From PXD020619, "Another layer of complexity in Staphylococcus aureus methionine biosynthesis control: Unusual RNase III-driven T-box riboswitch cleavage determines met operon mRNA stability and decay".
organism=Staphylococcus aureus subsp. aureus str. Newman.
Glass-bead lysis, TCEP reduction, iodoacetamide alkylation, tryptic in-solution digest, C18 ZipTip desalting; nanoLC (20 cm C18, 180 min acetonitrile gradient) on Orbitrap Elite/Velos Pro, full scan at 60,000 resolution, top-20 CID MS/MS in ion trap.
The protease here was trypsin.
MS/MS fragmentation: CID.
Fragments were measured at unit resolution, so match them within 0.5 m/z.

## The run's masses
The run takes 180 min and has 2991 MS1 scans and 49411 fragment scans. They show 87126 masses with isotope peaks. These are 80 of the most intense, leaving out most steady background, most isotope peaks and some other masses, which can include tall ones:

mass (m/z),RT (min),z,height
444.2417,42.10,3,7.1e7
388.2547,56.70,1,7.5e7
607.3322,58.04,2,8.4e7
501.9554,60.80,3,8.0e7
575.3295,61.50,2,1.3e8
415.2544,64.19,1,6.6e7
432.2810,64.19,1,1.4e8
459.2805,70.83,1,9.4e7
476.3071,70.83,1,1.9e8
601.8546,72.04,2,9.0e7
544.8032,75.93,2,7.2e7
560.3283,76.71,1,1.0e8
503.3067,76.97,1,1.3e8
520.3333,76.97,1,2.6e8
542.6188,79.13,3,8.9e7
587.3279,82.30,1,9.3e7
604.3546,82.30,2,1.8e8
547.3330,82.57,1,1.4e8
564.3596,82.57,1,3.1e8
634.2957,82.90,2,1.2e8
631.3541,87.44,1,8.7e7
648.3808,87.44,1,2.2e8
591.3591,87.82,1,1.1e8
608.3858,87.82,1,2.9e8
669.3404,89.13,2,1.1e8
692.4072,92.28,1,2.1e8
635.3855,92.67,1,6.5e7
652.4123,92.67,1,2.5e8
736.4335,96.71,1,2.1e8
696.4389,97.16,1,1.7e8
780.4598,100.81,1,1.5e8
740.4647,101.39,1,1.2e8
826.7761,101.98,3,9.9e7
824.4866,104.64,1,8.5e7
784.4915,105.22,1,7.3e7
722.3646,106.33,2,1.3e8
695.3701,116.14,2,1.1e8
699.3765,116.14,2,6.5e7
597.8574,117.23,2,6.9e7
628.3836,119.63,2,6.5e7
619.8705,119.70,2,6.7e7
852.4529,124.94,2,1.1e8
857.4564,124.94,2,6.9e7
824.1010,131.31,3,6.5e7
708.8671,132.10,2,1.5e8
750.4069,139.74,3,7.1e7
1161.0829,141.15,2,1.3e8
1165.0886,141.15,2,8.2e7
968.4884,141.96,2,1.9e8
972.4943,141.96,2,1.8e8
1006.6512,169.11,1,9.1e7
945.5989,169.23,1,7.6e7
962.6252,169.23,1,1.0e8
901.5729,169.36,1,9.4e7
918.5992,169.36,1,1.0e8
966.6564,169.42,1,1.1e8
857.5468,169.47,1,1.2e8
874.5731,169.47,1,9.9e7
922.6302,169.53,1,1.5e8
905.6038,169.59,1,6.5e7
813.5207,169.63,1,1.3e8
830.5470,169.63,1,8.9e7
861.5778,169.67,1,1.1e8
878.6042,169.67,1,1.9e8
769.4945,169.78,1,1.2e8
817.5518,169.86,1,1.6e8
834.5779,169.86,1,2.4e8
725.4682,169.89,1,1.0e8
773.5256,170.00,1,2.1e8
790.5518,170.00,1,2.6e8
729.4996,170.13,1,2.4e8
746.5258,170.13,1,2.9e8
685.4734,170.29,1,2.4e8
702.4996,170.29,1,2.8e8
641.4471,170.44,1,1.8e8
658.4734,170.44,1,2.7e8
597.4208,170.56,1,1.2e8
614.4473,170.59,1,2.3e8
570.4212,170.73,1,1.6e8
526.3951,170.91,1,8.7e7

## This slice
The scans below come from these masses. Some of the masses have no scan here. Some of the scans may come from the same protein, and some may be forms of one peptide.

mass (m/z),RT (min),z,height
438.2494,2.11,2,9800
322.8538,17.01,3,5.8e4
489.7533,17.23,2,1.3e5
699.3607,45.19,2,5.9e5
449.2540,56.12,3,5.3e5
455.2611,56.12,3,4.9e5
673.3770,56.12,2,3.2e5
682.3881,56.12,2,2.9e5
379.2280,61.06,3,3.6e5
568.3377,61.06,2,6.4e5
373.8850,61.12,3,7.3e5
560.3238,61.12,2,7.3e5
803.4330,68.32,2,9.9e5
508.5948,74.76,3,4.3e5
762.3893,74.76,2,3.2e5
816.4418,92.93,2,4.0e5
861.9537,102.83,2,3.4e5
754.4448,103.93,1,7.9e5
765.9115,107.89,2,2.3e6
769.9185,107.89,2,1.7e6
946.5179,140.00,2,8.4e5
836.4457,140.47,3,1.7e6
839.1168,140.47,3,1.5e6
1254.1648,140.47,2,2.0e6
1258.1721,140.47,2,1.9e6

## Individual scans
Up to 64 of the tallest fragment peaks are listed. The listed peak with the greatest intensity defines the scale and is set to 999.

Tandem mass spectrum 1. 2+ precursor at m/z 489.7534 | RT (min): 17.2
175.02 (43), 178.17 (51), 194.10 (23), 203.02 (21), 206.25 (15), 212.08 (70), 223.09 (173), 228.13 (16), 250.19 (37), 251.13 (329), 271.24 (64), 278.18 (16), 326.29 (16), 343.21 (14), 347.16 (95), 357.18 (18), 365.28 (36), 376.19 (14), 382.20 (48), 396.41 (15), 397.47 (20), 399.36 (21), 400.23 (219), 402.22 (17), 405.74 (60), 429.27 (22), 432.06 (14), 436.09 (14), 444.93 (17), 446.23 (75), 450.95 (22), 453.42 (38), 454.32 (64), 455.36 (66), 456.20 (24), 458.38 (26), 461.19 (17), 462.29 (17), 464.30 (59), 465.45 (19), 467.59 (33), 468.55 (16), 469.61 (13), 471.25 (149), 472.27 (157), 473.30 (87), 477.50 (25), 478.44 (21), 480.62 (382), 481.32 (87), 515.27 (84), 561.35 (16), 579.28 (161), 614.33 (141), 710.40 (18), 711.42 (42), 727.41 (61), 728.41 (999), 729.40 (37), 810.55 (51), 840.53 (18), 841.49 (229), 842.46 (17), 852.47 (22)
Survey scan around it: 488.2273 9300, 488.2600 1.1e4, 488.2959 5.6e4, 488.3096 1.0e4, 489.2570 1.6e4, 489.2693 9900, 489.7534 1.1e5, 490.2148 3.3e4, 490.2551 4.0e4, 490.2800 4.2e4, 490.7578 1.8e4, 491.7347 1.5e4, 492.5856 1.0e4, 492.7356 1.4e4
Candidate peptides: {"HLNVDQSR[+10.0083]": "very high"}
Assignments:
y3+ 400.23
y4+ 515.27
y5+ 614.33
y6+ 728.41
y7+ 841.49
b2+ 251.13
b3+ 365.28
b4+ 464.30
b5+ 579.28
y3-H2O+ 382.20
y6-NH3+ 711.42
b3-H2O+ 347.16
b4-H2O+ 446.23
a2+ 223.09
parent-H2O++ 480.62
b4+ isotope 465.45
y6+ isotope 729.40
y7+ isotope 842.46

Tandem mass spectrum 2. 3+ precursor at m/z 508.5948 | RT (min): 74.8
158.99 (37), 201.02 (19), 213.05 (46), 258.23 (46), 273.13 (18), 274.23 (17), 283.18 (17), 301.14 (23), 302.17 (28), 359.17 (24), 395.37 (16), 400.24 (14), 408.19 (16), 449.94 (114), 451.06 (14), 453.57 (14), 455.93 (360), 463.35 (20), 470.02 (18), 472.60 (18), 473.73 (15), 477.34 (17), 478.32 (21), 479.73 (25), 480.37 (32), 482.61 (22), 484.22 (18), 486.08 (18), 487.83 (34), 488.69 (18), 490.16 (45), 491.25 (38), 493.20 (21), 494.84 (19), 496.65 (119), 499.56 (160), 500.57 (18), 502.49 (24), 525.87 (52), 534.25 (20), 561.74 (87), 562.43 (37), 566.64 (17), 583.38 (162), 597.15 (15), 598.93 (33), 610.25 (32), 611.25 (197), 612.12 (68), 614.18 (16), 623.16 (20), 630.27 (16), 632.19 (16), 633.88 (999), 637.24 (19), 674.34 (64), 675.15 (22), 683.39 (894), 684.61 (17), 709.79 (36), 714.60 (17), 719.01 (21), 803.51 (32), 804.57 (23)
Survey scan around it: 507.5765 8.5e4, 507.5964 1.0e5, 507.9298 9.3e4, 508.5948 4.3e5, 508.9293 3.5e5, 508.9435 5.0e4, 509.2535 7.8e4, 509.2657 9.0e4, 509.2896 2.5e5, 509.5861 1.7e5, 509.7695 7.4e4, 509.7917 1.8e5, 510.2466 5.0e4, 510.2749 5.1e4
Candidate peptides: {"SAVTDSDGIIKFDR": "very high"}
Assignments:
y8++ 482.61
y9++ 525.87
y10++ 583.38
y11++ 633.88
y12++ 683.39
y12+++ 455.93
y13++ 719.01
b3+ 258.23
b4+ 359.17
b10++ 480.37

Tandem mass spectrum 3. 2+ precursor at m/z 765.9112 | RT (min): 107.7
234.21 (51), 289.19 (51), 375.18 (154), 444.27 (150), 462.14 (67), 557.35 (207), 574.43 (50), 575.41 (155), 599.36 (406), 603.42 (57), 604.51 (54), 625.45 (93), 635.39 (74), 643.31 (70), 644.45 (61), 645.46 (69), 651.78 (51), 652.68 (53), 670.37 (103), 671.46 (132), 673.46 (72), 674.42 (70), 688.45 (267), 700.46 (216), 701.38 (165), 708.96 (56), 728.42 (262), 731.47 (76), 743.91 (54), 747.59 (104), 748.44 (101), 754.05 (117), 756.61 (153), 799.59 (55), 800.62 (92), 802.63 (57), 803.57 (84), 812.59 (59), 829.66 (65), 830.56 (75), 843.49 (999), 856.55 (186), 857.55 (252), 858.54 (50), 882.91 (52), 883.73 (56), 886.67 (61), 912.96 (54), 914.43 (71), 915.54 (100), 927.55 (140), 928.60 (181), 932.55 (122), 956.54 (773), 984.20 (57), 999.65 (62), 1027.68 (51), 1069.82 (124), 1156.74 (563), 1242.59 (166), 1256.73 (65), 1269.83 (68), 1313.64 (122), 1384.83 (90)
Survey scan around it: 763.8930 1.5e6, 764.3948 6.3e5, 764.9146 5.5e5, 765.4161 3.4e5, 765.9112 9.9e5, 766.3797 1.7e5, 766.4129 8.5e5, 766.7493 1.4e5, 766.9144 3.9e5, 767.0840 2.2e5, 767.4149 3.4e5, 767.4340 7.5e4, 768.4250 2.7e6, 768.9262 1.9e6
Candidate peptides: {"NFISLLDEPNVAAK": "very high"}
Assignments:
y3+ 289.19
y6+ 599.36
y7+ 728.42
y8+ 843.49
y9+ 956.54
y10+ 1069.82
y11+ 1156.74
y12+ 1269.83
y12++ 635.39
y13++ 708.96
b3+ 375.18
b4+ 462.14
b5+ 575.41
b6+ 688.45
b7+ 803.57
b8+ 932.55
b11+ 1242.59
b12+ 1313.64
b13+ 1384.83
b4-H2O+ 444.27
b5-H2O+ 557.35
b6-H2O+ 670.37
b6-NH3+ 671.46
b8-H2O+ 914.43
b8-NH3+ 915.54
a2+ 234.21

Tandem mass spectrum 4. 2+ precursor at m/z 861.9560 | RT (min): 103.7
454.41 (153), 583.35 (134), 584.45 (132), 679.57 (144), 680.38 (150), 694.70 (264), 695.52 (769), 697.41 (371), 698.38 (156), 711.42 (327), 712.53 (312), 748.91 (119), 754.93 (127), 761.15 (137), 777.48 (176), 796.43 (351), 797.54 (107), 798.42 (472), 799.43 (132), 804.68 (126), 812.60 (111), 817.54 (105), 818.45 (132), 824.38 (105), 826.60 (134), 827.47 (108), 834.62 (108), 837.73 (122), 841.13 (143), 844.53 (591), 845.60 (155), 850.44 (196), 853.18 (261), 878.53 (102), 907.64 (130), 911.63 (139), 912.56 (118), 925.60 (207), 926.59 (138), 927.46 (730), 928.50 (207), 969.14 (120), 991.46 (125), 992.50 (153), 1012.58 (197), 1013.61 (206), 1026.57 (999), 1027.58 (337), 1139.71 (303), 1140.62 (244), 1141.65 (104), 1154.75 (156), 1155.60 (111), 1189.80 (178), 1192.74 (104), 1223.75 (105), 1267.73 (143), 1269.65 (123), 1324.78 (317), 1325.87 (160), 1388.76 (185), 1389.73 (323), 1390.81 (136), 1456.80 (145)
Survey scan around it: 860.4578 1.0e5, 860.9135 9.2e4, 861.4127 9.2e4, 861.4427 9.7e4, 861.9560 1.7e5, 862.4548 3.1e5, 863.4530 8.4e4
Candidate peptides: {"GLEVGQIVESGAEADIK[+8.0142]": "very high"}
Assignments:
y4+ 454.41
y5+ 583.35
y7+ 711.42
y8+ 798.42
y9+ 927.46
y10+ 1026.57
y11+ 1139.71
y12+ 1267.73
y13+ 1324.78
b7+ 697.41
b8+ 796.43
b9+ 925.60
b10+ 1012.58
b13+ 1269.65
b7-NH3+ 680.38
parent-H2O++ 853.18
b7+ isotope 698.38
b8+ isotope 797.54
y8+ isotope 799.43
b9+ isotope 926.59
y9+ isotope 928.50
y10+ isotope 1027.58
y13+ isotope 1325.87

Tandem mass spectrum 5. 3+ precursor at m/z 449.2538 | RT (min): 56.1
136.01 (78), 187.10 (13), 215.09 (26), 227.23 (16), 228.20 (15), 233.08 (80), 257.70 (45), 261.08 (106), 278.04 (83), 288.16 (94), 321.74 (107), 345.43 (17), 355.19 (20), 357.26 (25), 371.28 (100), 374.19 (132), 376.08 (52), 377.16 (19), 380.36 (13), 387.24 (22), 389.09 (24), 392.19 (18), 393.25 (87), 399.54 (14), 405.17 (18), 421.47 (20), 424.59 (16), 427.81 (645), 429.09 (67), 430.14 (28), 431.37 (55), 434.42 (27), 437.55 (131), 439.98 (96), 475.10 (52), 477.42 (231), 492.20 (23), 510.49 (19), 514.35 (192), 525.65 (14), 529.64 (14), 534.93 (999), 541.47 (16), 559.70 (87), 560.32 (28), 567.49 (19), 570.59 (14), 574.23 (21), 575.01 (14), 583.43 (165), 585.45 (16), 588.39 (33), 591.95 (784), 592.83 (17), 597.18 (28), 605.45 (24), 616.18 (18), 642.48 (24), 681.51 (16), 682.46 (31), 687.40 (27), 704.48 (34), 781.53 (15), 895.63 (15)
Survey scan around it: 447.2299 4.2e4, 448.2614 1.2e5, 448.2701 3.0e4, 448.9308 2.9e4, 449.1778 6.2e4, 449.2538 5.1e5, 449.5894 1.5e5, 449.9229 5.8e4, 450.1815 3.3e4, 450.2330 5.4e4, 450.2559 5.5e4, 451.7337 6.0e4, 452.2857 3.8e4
Candidate peptides: {"YNDVLVKPEIR": "very high"}
Assignments:
y2+ 288.16
y4+ 514.35
y4++ 257.70
y5+ 642.48
y5++ 321.74
y6++ 371.28
y7++ 427.81
y8++ 477.42
y9++ 534.93
y10++ 591.95
b2+ 278.04
b3+ 393.25
b4+ 492.20
b5+ 605.45
b6+ 704.48
b2-NH3+ 261.08
b3-NH3+ 376.08
b6-NH3+ 687.40
b3-NH3+ isotope 377.16

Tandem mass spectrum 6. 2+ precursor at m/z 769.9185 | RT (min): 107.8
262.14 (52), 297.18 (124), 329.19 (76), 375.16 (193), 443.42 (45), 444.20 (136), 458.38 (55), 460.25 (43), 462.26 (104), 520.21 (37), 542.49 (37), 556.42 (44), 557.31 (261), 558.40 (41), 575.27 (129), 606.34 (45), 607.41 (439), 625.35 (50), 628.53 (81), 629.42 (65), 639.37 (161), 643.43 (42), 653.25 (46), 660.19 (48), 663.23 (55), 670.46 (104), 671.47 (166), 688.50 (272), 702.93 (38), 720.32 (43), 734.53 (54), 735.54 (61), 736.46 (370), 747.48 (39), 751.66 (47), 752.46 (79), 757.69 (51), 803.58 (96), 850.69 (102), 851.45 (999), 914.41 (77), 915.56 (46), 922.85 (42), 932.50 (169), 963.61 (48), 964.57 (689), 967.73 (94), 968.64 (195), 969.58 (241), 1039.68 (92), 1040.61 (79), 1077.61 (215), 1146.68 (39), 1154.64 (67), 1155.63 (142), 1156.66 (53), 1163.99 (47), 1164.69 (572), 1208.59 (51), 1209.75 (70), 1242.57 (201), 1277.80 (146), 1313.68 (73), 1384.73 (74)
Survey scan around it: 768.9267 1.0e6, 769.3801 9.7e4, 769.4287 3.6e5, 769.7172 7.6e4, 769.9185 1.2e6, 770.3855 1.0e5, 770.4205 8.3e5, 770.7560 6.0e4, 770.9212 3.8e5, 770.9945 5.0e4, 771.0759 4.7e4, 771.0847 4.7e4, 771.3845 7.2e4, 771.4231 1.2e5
Against scan 3, this peptide measures about 8.01 Da heavier. Shared peaks include that scan's b4+, b5+, b6+, b7+, b8+, b11+, b12+ and b13+. Shifted by that mass: that scan's y3+ to 297.18, y6+ to 607.41, y7+ to 736.46, y8+ to 851.45, y9+ to 964.57.
Candidate peptides: {"NFISLLDEPNVAAK[+8.0142]": "very high"}
Assignments:
y3+ 297.18
y6+ 607.41
y7+ 736.46
y8+ 851.45
y9+ 964.57
y10+ 1077.61
y11+ 1164.69
y12+ 1277.80
y12++ 639.37
b2+ 262.14
b3+ 375.16
b4+ 462.26
b5+ 575.27
b6+ 688.50
b7+ 803.58
b8+ 932.50
b11+ 1242.57
b12+ 1313.68
b13+ 1384.73
y11-H2O+ 1146.68
b4-H2O+ 444.20
b5-H2O+ 557.31
b6-H2O+ 670.46
b6-NH3+ 671.47
b8-H2O+ 914.41

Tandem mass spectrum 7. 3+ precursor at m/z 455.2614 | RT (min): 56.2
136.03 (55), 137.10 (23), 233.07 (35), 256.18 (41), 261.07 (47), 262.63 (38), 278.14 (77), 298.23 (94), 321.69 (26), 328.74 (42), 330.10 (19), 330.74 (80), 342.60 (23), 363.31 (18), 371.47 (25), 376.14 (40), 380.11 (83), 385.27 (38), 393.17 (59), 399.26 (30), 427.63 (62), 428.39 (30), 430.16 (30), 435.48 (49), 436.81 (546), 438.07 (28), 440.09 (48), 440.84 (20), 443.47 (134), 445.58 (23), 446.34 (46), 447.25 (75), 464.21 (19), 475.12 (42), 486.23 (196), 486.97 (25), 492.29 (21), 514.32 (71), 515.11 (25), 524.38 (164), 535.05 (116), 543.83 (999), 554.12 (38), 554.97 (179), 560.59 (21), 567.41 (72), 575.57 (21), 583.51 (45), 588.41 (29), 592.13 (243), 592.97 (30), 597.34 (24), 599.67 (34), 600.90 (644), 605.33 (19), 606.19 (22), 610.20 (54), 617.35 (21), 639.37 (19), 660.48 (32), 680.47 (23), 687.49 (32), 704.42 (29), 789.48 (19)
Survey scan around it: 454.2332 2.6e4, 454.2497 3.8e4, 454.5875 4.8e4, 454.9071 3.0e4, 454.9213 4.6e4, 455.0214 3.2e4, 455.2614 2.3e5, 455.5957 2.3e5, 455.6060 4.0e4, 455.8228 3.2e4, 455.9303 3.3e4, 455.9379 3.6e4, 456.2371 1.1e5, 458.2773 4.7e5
Compared with scan 5, this peptide measures about 18.02 Da heavier. Recurring here: that scan's b2+, b3+, b4+, b5+ and b6+. Shifted by that mass, divided by the ion's charge: scan 5's y5+ to 660.48, y5++ to 330.74, y6++ to 380.11, y7++ to 436.81, y8++ to 486.23.
Candidate peptides: {"YNDVLVK[+8.0142]PEIR[+10.0083]": "very high"}
Assignments:
y2+ 298.23
y4+ 524.38
y5+ 660.48
y5++ 330.74
y6++ 380.11
y7++ 436.81
y8++ 486.23
y9++ 543.83
y10++ 600.90
b2+ 278.14
b3+ 393.17
b4+ 492.29
b5+ 605.33
b6+ 704.42
y9-H2O++ 535.05
y10-H2O++ 592.13
b2-NH3+ 261.07
b3-NH3+ 376.14

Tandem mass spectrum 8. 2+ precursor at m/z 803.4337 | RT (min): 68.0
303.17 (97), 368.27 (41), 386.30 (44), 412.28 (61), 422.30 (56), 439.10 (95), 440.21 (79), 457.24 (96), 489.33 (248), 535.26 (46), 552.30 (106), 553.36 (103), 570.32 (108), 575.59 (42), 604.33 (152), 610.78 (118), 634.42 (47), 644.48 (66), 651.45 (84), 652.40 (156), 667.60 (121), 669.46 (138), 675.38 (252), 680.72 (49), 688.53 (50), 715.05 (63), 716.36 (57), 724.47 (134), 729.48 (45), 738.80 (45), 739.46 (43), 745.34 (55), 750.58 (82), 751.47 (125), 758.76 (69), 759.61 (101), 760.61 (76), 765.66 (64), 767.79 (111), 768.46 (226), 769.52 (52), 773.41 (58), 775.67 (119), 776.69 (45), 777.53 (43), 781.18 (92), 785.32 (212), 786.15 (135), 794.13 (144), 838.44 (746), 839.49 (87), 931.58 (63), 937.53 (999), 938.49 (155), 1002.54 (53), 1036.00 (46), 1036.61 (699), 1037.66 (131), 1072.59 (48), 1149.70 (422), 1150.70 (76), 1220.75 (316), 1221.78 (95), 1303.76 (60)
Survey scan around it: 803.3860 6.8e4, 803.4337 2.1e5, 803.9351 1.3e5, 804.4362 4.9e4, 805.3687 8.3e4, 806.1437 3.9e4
Candidate peptides: {"SANIALVVYADGEKR": "very high"}
Assignments:
y2+ 303.17
y4+ 489.33
y5+ 604.33
y6+ 675.38
y7+ 838.44
y8+ 937.53
y9+ 1036.61
y10+ 1149.70
y10++ 575.59
y11+ 1220.75
y11++ 610.78
y12++ 667.60
y13++ 724.47
b4+ 386.30
b5+ 457.24
b6+ 570.32
b7+ 669.46
b8+ 768.46
b9+ 931.58
b10+ 1002.54
b13+ 1303.76
b4-H2O+ 368.27
b6-H2O+ 552.30
b7-H2O+ 651.45
b7-NH3+ 652.40
b8-H2O+ 750.58
b8-NH3+ 751.47
b8+ isotope 769.52
y7+ isotope 839.49
y8+ isotope 938.49
y9+ isotope 1037.66
y10+ isotope 1150.70
y11+ isotope 1221.78

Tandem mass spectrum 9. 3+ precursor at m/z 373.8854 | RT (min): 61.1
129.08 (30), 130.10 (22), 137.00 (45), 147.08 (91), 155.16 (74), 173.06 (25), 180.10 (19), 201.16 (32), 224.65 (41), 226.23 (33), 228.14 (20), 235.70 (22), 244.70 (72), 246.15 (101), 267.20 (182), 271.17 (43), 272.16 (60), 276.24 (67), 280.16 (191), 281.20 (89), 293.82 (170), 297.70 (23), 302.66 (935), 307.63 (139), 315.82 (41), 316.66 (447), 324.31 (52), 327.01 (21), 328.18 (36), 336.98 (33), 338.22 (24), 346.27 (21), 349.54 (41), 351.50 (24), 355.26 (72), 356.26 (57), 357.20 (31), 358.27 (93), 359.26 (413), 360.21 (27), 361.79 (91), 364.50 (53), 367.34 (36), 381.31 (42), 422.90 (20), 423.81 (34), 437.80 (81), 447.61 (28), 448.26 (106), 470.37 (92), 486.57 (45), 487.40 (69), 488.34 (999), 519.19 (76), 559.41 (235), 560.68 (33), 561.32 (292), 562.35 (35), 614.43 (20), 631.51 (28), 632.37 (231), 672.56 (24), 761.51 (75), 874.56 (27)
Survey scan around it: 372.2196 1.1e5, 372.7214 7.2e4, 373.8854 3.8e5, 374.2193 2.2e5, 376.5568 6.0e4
Candidate peptides: {"FKGDLAEIVK": "very high"}
Assignments:
y1+ 147.08
y2+ 246.15
y3+ 359.26
y4+ 488.34
y4++ 244.70
y5+ 559.41
y5++ 280.16
y6+ 672.56
y8++ 422.90
b2+ 276.24
b4+ 448.26
b4++ 224.65
b5+ 561.32
b6+ 632.37
b6++ 316.66
b7+ 761.51
b7++ 381.31
b8+ 874.56
b8++ 437.80
y1-H2O+ 129.08
y2-H2O+ 228.14
y4-H2O+ 470.37
b6-H2O++ 307.63
y3+ isotope 360.21
b5+ isotope 562.35

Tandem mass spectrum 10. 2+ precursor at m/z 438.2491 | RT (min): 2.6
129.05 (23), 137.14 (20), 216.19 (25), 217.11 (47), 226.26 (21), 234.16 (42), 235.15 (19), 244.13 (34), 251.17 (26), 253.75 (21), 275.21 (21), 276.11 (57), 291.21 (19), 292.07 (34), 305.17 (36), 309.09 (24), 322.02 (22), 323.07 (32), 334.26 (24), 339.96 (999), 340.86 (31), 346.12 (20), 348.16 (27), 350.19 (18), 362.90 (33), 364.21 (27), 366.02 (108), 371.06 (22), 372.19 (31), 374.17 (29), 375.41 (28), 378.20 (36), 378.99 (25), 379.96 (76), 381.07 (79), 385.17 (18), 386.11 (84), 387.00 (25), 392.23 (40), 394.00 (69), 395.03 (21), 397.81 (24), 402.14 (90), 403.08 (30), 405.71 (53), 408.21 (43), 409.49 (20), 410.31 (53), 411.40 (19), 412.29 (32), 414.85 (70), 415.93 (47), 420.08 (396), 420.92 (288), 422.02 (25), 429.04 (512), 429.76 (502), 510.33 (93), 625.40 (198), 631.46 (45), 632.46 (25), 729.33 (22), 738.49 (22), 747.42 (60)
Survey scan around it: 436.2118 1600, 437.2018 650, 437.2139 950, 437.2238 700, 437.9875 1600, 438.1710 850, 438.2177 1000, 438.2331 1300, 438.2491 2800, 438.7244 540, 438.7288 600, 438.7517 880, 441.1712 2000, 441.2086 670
Candidate peptides: {"NK[+8.0142]DGINAK[+8.0142]": "high"}
Assignments:
y3+ 339.96
y5+ 510.33
y6+ 625.40
b2+ 251.17
b3+ 366.02
b2-NH3+ 234.16
b3-H2O+ 348.16
parent-H2O++ 429.04

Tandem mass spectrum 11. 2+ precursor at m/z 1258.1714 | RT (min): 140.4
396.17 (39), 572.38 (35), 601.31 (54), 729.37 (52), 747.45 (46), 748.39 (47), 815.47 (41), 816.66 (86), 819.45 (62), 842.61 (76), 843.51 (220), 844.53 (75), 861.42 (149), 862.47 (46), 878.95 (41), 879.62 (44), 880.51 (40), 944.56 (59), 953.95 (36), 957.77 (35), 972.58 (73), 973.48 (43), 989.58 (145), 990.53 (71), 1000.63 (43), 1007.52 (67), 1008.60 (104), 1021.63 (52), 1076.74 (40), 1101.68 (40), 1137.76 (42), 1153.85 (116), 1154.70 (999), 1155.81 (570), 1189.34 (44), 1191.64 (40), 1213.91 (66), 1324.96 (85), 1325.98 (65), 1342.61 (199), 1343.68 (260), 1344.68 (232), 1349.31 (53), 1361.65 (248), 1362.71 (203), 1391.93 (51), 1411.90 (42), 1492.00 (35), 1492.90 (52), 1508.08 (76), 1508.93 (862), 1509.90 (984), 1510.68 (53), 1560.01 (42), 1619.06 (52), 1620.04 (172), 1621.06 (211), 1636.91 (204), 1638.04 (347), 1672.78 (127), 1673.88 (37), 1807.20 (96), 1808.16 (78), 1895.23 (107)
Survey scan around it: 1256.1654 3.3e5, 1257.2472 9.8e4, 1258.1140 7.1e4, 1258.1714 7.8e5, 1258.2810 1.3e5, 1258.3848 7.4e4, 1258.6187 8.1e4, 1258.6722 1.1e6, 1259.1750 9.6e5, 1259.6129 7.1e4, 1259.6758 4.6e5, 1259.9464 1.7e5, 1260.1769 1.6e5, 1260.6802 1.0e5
Candidate peptides: {"METLFSGIQPSGIPTIGNYIGALK[+8.0142]": "high"}
Assignments:
y4+ 396.17
y8+ 843.51
y11+ 1154.70
y13+ 1324.96
y14+ 1411.90
y15+ 1508.93
y16+ 1636.91
y18+ 1807.20
b8+ 879.62
b9+ 1007.52
b11+ 1191.64
b13+ 1361.65
b15+ 1560.01
b16+ 1672.78
y11-NH3+ 1137.76
y15-NH3+ 1492.00
y16-H2O+ 1619.06
y16-NH3+ 1620.04
b7-H2O+ 748.39
b8-H2O+ 861.42
b9-H2O+ 989.58
b13-H2O+ 1343.68
a10+ 1076.74
y8+ isotope 844.53
b8-H2O+ isotope 862.47
y11+ isotope 1155.81
y13+ isotope 1325.98
b13+ isotope 1362.71
y15+ isotope 1509.90
y16-NH3+ isotope 1621.06
b16+ isotope 1673.88
y18+ isotope 1808.16

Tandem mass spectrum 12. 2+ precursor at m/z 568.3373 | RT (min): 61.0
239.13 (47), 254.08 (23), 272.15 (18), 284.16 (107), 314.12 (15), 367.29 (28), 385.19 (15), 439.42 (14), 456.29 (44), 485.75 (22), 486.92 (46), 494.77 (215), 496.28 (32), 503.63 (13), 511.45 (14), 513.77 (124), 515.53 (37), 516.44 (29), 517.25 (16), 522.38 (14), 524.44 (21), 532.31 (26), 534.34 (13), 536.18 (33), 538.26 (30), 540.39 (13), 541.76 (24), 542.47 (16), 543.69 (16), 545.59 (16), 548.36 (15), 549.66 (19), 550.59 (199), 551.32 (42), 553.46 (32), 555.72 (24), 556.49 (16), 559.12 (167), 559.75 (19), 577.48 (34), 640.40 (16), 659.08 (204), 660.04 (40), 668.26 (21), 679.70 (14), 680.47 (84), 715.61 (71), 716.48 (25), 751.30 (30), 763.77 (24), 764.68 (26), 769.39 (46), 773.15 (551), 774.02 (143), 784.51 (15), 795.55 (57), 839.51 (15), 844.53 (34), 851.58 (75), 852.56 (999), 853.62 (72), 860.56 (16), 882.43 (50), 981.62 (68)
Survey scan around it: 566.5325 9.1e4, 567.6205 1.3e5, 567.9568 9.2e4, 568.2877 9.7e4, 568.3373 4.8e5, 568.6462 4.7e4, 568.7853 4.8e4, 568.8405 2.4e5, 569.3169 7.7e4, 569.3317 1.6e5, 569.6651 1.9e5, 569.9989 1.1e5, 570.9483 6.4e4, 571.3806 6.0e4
Candidate peptides: {"FK[+8.0142]GDLAEIVK[+8.0142]": "very high"}
Assignments:
y3+ 367.29
y4+ 496.28
y6+ 680.47
y7+ 795.55
y8+ 852.56
y9++ 494.77
b2+ 284.16
b4+ 456.29
b6+ 640.40
b7+ 769.39
b8+ 882.43
b9+ 981.62
b5-H2O+ 551.32
parent-H2O++ 559.12
y8+ isotope 853.62

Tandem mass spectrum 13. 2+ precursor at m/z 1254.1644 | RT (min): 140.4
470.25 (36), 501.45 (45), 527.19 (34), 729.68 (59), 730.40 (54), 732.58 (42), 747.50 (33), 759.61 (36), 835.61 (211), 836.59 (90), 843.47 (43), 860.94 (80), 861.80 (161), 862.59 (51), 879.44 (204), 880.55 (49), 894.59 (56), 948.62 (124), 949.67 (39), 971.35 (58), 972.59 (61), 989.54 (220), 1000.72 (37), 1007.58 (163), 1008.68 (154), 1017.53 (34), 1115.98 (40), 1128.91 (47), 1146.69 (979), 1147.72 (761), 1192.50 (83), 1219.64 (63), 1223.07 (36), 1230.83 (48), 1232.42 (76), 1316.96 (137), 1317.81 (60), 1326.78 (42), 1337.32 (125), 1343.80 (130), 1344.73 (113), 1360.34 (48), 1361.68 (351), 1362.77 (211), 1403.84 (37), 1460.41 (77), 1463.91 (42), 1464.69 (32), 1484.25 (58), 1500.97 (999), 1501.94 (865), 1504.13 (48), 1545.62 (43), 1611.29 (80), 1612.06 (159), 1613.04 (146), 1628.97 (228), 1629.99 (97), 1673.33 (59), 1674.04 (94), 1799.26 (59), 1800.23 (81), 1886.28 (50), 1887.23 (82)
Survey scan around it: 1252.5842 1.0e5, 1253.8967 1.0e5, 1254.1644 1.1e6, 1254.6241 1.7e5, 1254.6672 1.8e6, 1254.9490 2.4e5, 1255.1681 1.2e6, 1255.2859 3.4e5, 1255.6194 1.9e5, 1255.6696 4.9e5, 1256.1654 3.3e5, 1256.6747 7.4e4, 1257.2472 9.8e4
Relative to scan 11, this peptide measures about 8.01 Da lighter. Recurring here: that scan's b8+, b9+ and b13+. Moved by the same mass: scan 11's y8+ to 835.61, y11+ to 1146.69, y13+ to 1316.96, y14+ to 1403.84, y15+ to 1500.97.
Candidate peptides: {"METLFSGIQPSGIPTIGNYIGALK": "high"}
Assignments:
y5+ 501.45
y8+ 835.61
y9+ 948.62
y11+ 1146.69
y13+ 1316.96
y14+ 1403.84
y15+ 1500.97
y16+ 1628.97
b8+ 879.44
b9+ 1007.58
b13+ 1361.68
b9-H2O+ 989.54
b13-H2O+ 1343.80
y8+ isotope 836.59
b8+ isotope 880.55
y9+ isotope 949.67
y11+ isotope 1147.72
y13+ isotope 1317.81
b13+ isotope 1362.77
y15+ isotope 1501.94
y16+ isotope 1629.99

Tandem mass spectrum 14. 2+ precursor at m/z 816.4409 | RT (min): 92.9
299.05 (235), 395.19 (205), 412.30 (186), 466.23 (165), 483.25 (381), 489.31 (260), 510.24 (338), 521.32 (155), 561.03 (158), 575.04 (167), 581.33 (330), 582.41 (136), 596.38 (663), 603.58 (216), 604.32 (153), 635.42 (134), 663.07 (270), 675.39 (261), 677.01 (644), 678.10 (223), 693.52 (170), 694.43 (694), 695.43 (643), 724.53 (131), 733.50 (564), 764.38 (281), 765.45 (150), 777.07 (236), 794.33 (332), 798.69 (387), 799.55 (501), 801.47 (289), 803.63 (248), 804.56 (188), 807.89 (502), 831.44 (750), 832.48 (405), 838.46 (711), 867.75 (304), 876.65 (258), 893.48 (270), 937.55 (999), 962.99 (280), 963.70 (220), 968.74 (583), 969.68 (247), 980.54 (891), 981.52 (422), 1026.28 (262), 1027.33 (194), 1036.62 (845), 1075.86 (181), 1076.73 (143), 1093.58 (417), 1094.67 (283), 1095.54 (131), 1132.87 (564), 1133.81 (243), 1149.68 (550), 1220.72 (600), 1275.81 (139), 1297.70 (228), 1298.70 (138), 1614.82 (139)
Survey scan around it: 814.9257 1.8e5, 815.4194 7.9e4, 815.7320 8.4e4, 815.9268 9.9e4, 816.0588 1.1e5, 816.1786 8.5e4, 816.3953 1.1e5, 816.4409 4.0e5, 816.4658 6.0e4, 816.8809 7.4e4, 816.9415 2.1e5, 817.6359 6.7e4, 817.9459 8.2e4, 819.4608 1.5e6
Against scan 8, the neutral mass is about 26.01 Da heavier. Recurring here: scan 8's y5+, y6+, y7+, y8+, y9+, y10+, y11+ and y13++. Shifted by that mass: that scan's b4+ to 412.30, b5+ to 483.25, b6+ to 596.38.
Candidate peptides: {"[+26.0157]-SANIALVVYADGEKR": "low"}
Assignments:
y4+ 489.31
y5+ 604.32
y6+ 675.39
y7+ 838.46
y8+ 937.55
y9+ 1036.62
y10+ 1149.68
y11+ 1220.72
y13++ 724.53
b3+ 299.05
b4+ 412.30
b5+ 483.25
b6+ 596.38
b4-NH3+ 395.19
b5-NH3+ 466.23
parent-H2O++ 807.89

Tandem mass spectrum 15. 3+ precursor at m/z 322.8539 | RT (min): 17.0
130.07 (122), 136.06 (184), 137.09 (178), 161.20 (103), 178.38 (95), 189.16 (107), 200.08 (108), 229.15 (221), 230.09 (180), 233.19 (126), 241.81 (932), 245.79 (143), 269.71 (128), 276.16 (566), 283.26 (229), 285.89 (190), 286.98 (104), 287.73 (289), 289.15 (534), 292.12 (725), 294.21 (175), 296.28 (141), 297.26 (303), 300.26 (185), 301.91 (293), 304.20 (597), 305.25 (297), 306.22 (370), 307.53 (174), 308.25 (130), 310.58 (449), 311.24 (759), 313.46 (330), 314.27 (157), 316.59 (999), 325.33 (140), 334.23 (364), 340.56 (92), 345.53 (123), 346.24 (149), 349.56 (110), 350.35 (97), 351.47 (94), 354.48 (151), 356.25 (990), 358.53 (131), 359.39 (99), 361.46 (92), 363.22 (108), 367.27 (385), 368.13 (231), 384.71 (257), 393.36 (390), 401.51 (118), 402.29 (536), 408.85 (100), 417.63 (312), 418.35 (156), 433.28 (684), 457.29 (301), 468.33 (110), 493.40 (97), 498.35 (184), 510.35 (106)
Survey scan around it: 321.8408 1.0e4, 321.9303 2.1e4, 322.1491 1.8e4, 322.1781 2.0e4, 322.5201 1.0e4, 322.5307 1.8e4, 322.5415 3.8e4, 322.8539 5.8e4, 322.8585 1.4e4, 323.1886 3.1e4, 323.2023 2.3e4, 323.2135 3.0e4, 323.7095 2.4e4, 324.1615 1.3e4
Candidate peptides: {"YK[+8.0142]PITNGR[+10.0083]": "very high"}
Assignments:
y3+ 356.25
y4+ 457.29
y4++ 229.15
y5++ 285.89
y6++ 334.23
y7++ 402.29
b2+ 300.26
b4+ 510.35
b5++ 306.22
b6++ 363.22

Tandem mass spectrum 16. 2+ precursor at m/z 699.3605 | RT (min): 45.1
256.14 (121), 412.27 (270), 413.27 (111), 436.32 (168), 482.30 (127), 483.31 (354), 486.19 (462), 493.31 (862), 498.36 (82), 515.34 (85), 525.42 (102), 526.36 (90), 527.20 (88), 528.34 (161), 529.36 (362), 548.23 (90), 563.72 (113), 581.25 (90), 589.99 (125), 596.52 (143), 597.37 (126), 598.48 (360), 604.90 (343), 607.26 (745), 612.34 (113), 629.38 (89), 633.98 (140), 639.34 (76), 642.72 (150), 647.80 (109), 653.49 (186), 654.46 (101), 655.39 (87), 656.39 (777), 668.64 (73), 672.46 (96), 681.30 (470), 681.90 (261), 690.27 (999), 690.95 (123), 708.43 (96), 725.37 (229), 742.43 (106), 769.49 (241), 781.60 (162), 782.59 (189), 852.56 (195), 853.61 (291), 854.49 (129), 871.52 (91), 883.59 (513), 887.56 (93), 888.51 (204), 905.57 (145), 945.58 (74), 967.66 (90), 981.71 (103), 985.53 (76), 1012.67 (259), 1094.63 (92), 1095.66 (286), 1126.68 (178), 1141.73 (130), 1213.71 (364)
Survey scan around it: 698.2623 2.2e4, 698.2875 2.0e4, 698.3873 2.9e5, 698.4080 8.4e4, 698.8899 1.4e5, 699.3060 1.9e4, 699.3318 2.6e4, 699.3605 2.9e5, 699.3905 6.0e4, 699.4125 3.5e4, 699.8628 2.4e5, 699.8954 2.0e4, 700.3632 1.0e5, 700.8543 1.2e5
Candidate peptides: {"LASNENLYGPSPK[+8.0142]": "very high"}
Assignments:
y4+ 436.32
y5+ 493.31
y6+ 656.39
y7+ 769.49
y8+ 883.59
y9+ 1012.67
y10+ 1126.68
y11+ 1213.71
y11++ 607.26
b5+ 515.34
b6+ 629.38
b7+ 742.43
b8+ 905.57
y6-NH3+ 639.34
y11-H2O++ 598.48
b5-NH3+ 498.36
b6-NH3+ 612.34
b7-NH3+ 725.37
b8-H2O+ 887.56
b8-NH3+ 888.51
b9-NH3+ 945.58
parent-H2O++ 690.27

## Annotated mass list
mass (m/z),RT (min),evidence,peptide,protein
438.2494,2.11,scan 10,NK[+8.0142]DGINAK[+8.0142],rplB
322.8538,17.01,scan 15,YK[+8.0142]PITNGR[+10.0083],rplB
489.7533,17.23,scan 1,HLNVDQSR[+10.0083],hisC
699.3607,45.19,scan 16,LASNENLYGPSPK[+8.0142],hisC
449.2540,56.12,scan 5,YNDVLVKPEIR,trpS
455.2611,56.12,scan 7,YNDVLVK[+8.0142]PEIR[+10.0083],trpS
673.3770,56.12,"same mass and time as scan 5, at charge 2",YNDVLVKPEIR,trpS
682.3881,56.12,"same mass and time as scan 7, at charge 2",YNDVLVK[+8.0142]PEIR[+10.0083],trpS
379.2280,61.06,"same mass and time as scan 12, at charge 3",FK[+8.0142]GDLAEIVK[+8.0142],trpS
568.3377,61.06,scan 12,FK[+8.0142]GDLAEIVK[+8.0142],trpS
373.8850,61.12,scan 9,FKGDLAEIVK,trpS
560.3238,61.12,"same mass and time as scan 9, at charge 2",FKGDLAEIVK,trpS
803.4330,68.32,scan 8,SANIALVVYADGEKR,rplB
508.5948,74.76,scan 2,SAVTDSDGIIKFDR,trpS
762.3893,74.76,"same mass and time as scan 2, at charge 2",SAVTDSDGIIKFDR,trpS
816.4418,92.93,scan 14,[+26.0157]-SANIALVVYADGEKR (uncertain),"rplB, if the peptide is right"
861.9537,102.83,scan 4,GLEVGQIVESGAEADIK[+8.0142],rplB
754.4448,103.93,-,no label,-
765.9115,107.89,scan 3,NFISLLDEPNVAAK,trpS
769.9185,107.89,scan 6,NFISLLDEPNVAAK[+8.0142],trpS
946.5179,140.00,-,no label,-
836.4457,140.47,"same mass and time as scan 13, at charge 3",METLFSGIQPSGIPTIGNYIGALK,trpS
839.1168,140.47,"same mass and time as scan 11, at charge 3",METLFSGIQPSGIPTIGNYIGALK[+8.0142],trpS
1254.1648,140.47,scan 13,METLFSGIQPSGIPTIGNYIGALK,trpS
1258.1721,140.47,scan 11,METLFSGIQPSGIPTIGNYIGALK[+8.0142],trpS

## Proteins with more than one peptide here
- Scans 1 and 16: 2 peptides of Histidinol-phosphate aminotransferase (hisC, A6QF32). These scans cover residues 33-45 and 75-82 of its 352 residues.
- Scans 2, 3, 5, 6, 7, 9, 11, 12 and 13: 5 peptides of Tryptophan--tRNA ligase (trpS, P67592). These scans cover residues 1-24, 166-176, 203-216, 220-233 and 269-278 of its 329 residues.
- Scans 4, 8, 10 and 15: 4 peptides of Large ribosomal subunit protein uL2 (rplB, A6QJ89). These scans cover residues 6-13, 70-77, 88-102 and 109-125 of its 277 residues. Scan 14 may belong here too.